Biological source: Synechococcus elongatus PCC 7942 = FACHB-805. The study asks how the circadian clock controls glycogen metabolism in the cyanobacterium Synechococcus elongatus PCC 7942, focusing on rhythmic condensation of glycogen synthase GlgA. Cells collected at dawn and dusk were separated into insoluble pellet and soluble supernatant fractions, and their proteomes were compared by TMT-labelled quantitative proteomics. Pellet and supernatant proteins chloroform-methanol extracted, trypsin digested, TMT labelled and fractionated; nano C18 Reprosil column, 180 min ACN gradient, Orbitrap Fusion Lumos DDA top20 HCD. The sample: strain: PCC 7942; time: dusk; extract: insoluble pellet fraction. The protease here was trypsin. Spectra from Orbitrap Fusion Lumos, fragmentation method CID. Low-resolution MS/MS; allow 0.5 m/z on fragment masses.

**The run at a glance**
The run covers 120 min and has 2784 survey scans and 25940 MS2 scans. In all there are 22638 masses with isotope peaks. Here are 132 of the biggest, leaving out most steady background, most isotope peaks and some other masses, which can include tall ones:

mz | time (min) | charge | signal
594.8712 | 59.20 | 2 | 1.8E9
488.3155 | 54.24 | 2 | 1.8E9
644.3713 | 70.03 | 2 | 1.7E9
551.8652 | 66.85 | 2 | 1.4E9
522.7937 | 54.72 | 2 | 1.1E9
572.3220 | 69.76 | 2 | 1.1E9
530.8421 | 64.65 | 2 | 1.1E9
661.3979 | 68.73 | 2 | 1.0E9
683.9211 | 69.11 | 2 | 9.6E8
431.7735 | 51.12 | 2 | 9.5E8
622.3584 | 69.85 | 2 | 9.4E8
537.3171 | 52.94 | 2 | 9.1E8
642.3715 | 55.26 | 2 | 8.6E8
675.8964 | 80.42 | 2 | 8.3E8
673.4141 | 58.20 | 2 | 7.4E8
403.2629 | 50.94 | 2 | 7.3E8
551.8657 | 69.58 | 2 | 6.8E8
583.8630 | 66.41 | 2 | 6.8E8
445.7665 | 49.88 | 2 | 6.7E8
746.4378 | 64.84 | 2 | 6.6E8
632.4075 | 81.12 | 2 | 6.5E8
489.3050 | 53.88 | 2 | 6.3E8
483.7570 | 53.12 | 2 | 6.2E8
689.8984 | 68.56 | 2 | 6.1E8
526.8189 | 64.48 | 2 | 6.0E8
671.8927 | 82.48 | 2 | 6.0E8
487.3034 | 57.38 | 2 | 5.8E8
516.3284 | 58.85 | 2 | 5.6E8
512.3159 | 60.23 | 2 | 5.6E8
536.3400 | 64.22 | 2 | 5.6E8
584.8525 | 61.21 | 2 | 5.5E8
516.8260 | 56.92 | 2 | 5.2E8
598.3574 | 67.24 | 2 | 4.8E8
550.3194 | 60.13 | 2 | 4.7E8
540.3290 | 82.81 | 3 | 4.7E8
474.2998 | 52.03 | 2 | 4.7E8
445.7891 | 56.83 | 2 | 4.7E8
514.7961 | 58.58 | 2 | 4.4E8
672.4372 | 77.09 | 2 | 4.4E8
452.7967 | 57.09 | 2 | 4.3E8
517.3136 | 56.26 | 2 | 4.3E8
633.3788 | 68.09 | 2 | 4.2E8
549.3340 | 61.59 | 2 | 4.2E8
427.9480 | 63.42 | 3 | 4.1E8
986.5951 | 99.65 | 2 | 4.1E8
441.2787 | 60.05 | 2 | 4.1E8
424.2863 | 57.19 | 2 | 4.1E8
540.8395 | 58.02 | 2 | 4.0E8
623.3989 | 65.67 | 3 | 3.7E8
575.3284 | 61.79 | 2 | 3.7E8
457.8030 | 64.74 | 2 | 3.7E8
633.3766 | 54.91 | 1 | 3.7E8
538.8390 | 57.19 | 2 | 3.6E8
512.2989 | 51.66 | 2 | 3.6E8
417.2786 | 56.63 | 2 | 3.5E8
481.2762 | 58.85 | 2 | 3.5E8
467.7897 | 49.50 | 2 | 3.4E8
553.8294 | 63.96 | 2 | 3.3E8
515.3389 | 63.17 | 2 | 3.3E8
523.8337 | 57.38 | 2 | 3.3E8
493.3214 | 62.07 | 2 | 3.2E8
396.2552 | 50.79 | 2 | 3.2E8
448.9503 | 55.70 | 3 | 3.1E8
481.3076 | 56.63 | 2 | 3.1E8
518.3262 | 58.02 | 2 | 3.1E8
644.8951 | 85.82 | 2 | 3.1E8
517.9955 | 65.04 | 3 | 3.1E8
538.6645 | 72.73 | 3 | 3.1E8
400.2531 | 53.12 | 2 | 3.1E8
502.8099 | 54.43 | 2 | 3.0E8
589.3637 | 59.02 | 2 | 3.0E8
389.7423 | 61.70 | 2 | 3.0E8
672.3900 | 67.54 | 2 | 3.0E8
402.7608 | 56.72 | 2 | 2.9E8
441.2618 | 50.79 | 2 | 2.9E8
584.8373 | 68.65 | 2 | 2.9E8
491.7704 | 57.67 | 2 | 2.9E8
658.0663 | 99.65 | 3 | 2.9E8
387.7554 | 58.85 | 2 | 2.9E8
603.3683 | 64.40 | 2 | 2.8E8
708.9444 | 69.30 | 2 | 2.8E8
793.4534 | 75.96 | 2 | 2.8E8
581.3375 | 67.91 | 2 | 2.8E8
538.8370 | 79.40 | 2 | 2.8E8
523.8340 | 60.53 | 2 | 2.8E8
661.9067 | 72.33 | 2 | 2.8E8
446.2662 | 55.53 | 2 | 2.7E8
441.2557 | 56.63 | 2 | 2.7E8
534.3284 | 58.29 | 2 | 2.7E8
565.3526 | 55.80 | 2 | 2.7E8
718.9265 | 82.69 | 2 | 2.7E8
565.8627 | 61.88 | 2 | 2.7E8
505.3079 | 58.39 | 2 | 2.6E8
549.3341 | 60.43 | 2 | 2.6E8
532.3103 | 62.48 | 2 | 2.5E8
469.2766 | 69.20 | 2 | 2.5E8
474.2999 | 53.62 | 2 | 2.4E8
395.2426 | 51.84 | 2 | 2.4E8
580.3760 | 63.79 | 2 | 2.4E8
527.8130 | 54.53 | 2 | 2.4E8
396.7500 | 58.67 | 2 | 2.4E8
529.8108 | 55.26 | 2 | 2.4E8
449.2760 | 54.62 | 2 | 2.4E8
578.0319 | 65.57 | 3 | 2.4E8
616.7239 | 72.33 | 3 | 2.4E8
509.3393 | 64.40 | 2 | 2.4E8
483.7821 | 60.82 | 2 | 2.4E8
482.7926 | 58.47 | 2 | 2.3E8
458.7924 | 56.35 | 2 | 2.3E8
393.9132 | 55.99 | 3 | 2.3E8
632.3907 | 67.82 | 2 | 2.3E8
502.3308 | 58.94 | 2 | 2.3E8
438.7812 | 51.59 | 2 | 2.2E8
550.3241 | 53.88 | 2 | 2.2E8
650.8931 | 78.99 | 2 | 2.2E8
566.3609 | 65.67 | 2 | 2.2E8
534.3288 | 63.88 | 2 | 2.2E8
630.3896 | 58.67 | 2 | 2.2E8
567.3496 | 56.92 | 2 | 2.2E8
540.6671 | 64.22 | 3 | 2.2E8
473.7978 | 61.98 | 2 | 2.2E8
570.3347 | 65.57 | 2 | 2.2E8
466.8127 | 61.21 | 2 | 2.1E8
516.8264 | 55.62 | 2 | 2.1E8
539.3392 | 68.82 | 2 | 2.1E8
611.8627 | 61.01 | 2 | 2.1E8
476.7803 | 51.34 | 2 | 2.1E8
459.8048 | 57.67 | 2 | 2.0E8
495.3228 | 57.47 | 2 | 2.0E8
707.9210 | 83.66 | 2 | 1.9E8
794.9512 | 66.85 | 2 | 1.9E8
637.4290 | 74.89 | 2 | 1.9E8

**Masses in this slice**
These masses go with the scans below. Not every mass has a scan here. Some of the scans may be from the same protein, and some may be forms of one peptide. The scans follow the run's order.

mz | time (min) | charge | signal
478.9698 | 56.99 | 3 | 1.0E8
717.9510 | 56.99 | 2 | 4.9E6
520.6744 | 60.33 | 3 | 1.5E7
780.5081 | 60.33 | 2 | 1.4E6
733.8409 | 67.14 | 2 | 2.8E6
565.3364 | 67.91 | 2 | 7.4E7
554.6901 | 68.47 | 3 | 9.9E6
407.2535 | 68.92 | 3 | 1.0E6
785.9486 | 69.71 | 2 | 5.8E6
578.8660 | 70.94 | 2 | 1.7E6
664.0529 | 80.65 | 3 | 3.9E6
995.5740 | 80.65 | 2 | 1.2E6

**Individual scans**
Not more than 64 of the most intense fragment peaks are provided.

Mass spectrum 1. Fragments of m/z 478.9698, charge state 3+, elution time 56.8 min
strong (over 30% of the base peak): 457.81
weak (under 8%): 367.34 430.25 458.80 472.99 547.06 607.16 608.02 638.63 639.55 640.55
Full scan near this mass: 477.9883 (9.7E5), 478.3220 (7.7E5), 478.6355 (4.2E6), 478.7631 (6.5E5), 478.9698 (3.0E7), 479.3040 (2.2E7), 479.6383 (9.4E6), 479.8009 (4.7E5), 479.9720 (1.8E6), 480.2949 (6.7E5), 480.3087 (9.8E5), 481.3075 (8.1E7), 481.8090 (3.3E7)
Peak identities:
b4^2+	367.34
First choice: [+229.1629]-M[+15.9949]LRSNVLK[+229.1629], probability 0.90
Protein: DAGKc domain-containing protein (Synpcc7942_2179, Q31L60)

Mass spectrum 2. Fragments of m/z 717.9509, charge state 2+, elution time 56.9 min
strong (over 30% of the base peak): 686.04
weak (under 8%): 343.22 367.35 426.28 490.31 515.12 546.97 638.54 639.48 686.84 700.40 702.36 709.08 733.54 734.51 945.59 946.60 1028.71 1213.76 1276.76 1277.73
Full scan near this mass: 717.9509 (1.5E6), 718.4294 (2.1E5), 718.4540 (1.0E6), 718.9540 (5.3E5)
Peak identities:
b4^2+	367.35
b2	490.31
y4	702.36
parent-H2O^2+	709.08
b4	733.54
b4 isotope	734.51
y6	945.59
b6	946.60
First choice: [+229.1629]-M[+15.9949]LRSNVLK[+229.1629], probability 0.90
Protein: DAGKc domain-containing protein (Synpcc7942_2179, Q31L60)

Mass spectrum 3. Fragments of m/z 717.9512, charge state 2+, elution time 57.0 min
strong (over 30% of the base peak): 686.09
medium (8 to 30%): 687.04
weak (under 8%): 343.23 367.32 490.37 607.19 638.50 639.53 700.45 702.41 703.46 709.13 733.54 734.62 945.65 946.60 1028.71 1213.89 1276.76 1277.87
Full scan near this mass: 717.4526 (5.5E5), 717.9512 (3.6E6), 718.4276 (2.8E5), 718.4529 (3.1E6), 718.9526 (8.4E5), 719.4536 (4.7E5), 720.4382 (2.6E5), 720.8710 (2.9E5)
The same precursor as scan 2 and at about the same time. The peaks in common include scan 2's b2, b4, b4^2+, b6, y4 and y6.
Peak identities:
b4^2+	367.32
b2	490.37
y4	702.41
y4 isotope	703.46
parent-H2O^2+	709.13
b4	733.54
b4 isotope	734.62
y6	945.65
b6	946.60
First choice: [+229.1629]-M[+15.9949]LRSNVLK[+229.1629], probability 0.90
Protein: DAGKc domain-containing protein (Synpcc7942_2179, Q31L60)

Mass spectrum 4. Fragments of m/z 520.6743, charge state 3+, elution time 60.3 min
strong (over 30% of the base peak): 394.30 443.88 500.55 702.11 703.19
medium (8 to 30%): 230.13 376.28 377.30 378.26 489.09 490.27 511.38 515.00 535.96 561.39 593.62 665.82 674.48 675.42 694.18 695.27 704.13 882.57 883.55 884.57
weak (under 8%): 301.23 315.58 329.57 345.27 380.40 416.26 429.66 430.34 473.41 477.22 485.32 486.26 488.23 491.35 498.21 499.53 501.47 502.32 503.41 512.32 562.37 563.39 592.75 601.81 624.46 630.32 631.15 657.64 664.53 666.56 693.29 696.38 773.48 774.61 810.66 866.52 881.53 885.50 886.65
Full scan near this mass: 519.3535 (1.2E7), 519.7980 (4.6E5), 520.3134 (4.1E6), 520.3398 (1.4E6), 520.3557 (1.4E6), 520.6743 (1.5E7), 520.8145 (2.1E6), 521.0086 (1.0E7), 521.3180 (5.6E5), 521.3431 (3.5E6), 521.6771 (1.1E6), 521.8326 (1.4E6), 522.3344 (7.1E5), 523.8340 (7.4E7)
Peak identities:
b1	301.23
y1	376.28
b3^2+	394.30
b4^2+	443.88
y2	490.27
y2 isotope	491.35
b5^2+	500.55
parent-H2O^3+	515.00
b6^2+	535.96
y3	561.39
y3 isotope	562.37
y4	674.48
y4 isotope	675.42
y5	773.48
y5 isotope	774.61
y6-H2O	884.57
y6-H2O isotope	885.50
First choice: [+229.1629]-AK[+229.1629]EVLANK[+229.1629], probability 0.99
Protein: Putative ATP-dependent Clp protease proteolytic subunit-like (clpR, Q9L4P4)

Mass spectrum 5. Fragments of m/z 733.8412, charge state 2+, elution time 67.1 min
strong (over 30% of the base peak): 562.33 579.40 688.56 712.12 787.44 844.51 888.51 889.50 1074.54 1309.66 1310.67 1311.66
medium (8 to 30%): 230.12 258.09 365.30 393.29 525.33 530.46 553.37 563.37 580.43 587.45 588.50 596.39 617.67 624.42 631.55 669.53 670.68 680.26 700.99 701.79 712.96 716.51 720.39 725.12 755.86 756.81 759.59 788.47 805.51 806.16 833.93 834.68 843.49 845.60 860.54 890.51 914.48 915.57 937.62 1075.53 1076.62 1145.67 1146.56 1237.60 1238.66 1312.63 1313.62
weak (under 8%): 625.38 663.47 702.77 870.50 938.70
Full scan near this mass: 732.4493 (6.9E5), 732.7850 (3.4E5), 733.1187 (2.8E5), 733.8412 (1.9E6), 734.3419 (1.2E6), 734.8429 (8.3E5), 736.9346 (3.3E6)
Peak identities:
a1	365.30
b1	393.29
a2	525.33
b2	553.37
y4-NH3	562.33
y4-NH3 isotope	563.37
y4	579.40
y4 isotope	580.43
a3	596.39
b3	624.42
b3 isotope	625.38
y5-NH3	663.47
y5	680.26
parent-H2O^2+	725.12
b4	787.44
b4 isotope	788.47
y6	843.49
a5	860.54
b5-H2O	870.50
b5	888.51
b5 isotope	889.50
y7	914.48
y7 isotope	915.57
y8	1074.54
y8 isotope	1075.53
b7	1145.67
b7 isotope	1146.56
First choice: [+229.1629]-YC[+57.0215]AYTPC[+57.0215]FR, probability 0.99
Protein: Serine--tRNA ligase (serS, Q8GMR7)

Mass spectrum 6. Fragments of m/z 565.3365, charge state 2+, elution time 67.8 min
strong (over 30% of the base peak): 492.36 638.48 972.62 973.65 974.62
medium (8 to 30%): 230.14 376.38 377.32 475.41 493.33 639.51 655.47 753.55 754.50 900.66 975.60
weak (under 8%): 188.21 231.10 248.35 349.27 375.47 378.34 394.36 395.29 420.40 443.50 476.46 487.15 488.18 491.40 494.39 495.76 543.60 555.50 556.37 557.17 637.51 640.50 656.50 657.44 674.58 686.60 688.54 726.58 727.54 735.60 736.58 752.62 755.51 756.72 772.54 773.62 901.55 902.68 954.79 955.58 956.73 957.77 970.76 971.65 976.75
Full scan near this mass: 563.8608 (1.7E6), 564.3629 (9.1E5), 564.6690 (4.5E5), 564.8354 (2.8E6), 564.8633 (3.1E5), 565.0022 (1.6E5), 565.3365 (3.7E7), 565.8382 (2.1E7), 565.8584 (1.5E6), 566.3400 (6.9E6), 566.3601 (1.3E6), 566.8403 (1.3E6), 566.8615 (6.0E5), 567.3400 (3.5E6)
Peak identities: nothing assigned
First choice: not identified

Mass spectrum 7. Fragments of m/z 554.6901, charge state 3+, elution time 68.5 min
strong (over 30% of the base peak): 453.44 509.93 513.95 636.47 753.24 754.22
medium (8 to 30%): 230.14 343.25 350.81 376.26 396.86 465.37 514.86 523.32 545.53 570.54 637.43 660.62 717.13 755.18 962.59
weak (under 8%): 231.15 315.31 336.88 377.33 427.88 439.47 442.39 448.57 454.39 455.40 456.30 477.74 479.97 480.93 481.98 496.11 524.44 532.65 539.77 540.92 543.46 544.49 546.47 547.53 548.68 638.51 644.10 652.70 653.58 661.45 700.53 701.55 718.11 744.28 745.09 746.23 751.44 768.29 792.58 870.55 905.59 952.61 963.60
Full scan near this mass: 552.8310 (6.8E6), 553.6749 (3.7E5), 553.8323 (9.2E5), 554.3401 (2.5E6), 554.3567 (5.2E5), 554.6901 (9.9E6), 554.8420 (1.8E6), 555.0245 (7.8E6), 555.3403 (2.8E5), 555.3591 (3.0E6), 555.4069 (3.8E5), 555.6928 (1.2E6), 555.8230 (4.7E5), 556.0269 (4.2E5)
Peak identities:
a1	315.31
b1	343.25
b2^2+	350.81
y1	376.26
y1 isotope	377.33
b4^2+	427.88
b5^2+	456.30
y7^2+	481.98
b6^2+	513.95
y2	523.32
y2 isotope	524.44
b7^2+	570.54
y3	636.47
y3 isotope	637.43
y8^2+	660.62
b2	700.53
b2 isotope	701.55
y4	751.44
y7	962.59
y7 isotope	963.60
First choice: [+229.1629]-IK[+229.1629]PGGDIFK[+229.1629], probability 0.99
Protein: Aspartate--tRNA(Asp/Asn) ligase (aspS, Q31NM6)

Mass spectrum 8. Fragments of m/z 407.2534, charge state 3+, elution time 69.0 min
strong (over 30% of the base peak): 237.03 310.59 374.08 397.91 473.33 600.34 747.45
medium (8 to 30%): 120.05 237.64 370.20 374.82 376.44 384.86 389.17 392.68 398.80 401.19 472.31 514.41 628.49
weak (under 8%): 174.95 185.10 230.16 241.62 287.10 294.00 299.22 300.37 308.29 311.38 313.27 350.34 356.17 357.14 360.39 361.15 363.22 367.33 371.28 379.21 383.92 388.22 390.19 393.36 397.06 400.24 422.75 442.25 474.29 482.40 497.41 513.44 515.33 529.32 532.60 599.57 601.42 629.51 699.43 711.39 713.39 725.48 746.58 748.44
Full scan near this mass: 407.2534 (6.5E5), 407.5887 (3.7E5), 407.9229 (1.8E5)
Peak identities:
imm F	120.05
y2^2+	237.03
y3^2+	310.59
b5^2+	374.08
y1	376.44
a2	388.22
y2	473.33
y2 isotope	474.29
b3	529.32
b4	600.34
b4 isotope	601.42
b5	747.45
b5 isotope	748.44
First choice: [+229.1629]-DAIAFPK[+229.1629], probability 0.90
Protein: Aspartate--tRNA(Asp/Asn) ligase (aspS, Q31NM6)

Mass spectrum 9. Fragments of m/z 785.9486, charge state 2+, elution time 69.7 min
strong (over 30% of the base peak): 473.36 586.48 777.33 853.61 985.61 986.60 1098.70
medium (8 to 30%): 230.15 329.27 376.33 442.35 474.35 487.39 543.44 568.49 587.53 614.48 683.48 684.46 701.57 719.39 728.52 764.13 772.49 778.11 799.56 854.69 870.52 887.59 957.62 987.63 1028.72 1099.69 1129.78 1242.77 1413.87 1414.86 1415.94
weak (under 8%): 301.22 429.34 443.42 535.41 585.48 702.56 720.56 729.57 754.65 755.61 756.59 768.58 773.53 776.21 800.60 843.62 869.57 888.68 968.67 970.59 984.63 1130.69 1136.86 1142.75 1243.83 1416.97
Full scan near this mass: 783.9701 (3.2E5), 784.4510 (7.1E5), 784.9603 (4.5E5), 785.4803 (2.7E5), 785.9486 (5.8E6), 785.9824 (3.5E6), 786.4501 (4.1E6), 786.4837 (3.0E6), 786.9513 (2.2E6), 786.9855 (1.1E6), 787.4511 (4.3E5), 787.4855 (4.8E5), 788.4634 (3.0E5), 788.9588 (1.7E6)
Peak identities:
b1	301.22
b2	429.34
parent-H2O^2+	777.33
b7-NH3	870.52
b7	887.59
b7 isotope	888.68
y8	970.59
b8	984.63
y10	1142.75
First choice: [+229.1629]-AQTATGQPLLWR, probability 0.90
Protein: PDZ/DHR/GLGF (Synpcc7942_1394, Q31NE5)

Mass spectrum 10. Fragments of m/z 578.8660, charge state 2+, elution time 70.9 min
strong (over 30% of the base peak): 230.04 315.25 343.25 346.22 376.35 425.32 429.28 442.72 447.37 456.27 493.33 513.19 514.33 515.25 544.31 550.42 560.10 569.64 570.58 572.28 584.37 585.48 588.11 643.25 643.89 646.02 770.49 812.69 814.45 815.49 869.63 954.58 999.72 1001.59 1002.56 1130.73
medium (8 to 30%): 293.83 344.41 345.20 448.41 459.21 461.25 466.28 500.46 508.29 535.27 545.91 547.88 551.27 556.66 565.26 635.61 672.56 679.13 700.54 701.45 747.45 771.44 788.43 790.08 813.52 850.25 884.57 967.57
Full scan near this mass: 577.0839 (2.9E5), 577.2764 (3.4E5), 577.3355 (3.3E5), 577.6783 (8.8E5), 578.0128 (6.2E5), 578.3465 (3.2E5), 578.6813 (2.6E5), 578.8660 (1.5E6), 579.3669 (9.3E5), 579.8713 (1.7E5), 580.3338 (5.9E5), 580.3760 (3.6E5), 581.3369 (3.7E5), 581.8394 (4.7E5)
Peak identities:
y4^2+	230.04
a1	315.25
b1	343.25
y3	345.20
y4	459.21
parent-H2O^2+	569.64
y5	572.28
b5	812.69
b5 isotope	813.52
y7	814.45
y7 isotope	815.49
First choice: [+229.1629]-IEILNAVR, probability 0.85 / other, probability 0.15
Protein: Aspartate--tRNA(Asp/Asn) ligase (aspS, Q31NM6)

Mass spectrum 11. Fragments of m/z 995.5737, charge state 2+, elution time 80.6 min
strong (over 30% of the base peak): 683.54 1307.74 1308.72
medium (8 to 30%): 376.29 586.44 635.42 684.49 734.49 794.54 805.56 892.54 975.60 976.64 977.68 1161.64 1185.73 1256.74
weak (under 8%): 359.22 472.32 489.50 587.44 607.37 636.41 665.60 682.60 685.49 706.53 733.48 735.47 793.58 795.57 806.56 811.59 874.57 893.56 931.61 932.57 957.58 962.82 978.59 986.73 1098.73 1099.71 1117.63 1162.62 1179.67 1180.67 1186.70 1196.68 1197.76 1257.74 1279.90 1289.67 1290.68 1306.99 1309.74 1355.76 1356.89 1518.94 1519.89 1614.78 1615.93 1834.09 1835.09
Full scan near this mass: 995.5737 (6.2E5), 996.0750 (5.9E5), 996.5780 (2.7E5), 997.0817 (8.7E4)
Peak identities:
b1	359.22
y1	376.29
b2	472.32
y2	489.50
y3	586.44
y3 isotope	587.44
a3	607.37
b3	635.42
b3 isotope	636.41
y4-H2O	665.60
y4	683.54
y4 isotope	684.49
a4	706.53
b4	734.49
b4 isotope	735.47
y5-H2O	793.58
y5-NH3	794.54
y5-NH3 isotope	795.57
b5	805.56
b5 isotope	806.56
y5	811.59
b6-H2O	874.57
b6	892.54
b6 isotope	893.56
b7-H2O	975.60
b7-H2O isotope	976.64
parent-H2O^2+	986.73
y7	1098.73
y7 isotope	1099.71
b8-H2O	1161.64
b8-H2O isotope	1162.62
b8	1179.67
b8 isotope	1180.67
y8	1185.73
y8 isotope	1186.70
y9	1256.74
y9 isotope	1257.74
b9-H2O	1289.67
b9	1307.74
b9 isotope	1308.72
y10	1355.76
y10 isotope	1356.89
y11	1518.94
y11 isotope	1519.89
b12	1614.78
b12 isotope	1615.93
First choice: [+229.1629]-ELYVASTWQPPIK[+229.1629], probability 0.99
Protein: Aspartate--tRNA(Asp/Asn) ligase (aspS, Q31NM6)

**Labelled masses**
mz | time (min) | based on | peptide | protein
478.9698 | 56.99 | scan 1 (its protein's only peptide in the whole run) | [+229.1629]-M[+15.9949]LRSNVLK[+229.1629] | DAGKc domain-containing protein (Q31L60) (rests on one peptide)
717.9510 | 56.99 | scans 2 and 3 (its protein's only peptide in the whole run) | [+229.1629]-M[+15.9949]LRSNVLK[+229.1629] | DAGKc domain-containing protein (Q31L60) (rests on one peptide)
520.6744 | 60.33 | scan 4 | [+229.1629]-AK[+229.1629]EVLANK[+229.1629] | clpR
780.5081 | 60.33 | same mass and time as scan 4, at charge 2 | [+229.1629]-AK[+229.1629]EVLANK[+229.1629] | clpR
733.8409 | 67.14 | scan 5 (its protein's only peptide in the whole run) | [+229.1629]-YC[+57.0215]AYTPC[+57.0215]FR | serS (rests on one peptide)
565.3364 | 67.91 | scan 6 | not assigned | -
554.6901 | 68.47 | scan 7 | [+229.1629]-IK[+229.1629]PGGDIFK[+229.1629] | aspS
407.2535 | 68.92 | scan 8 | [+229.1629]-DAIAFPK[+229.1629] | aspS
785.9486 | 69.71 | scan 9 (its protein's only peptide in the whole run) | [+229.1629]-AQTATGQPLLWR | PDZ/DHR/GLGF (Q31NE5) (rests on one peptide)
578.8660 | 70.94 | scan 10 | [+229.1629]-IEILNAVR | aspS
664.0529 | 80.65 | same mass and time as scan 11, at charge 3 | [+229.1629]-ELYVASTWQPPIK[+229.1629] | aspS
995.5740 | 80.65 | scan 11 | [+229.1629]-ELYVASTWQPPIK[+229.1629] | aspS

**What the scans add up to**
- Scans 7, 8, 10 and 11: 4 peptides of Aspartate--tRNA(Asp/Asn) ligase (aspS, Q31NM6). These scans cover residues 100-107, 342-350, 556-562 and 584-596 of its 599 residues.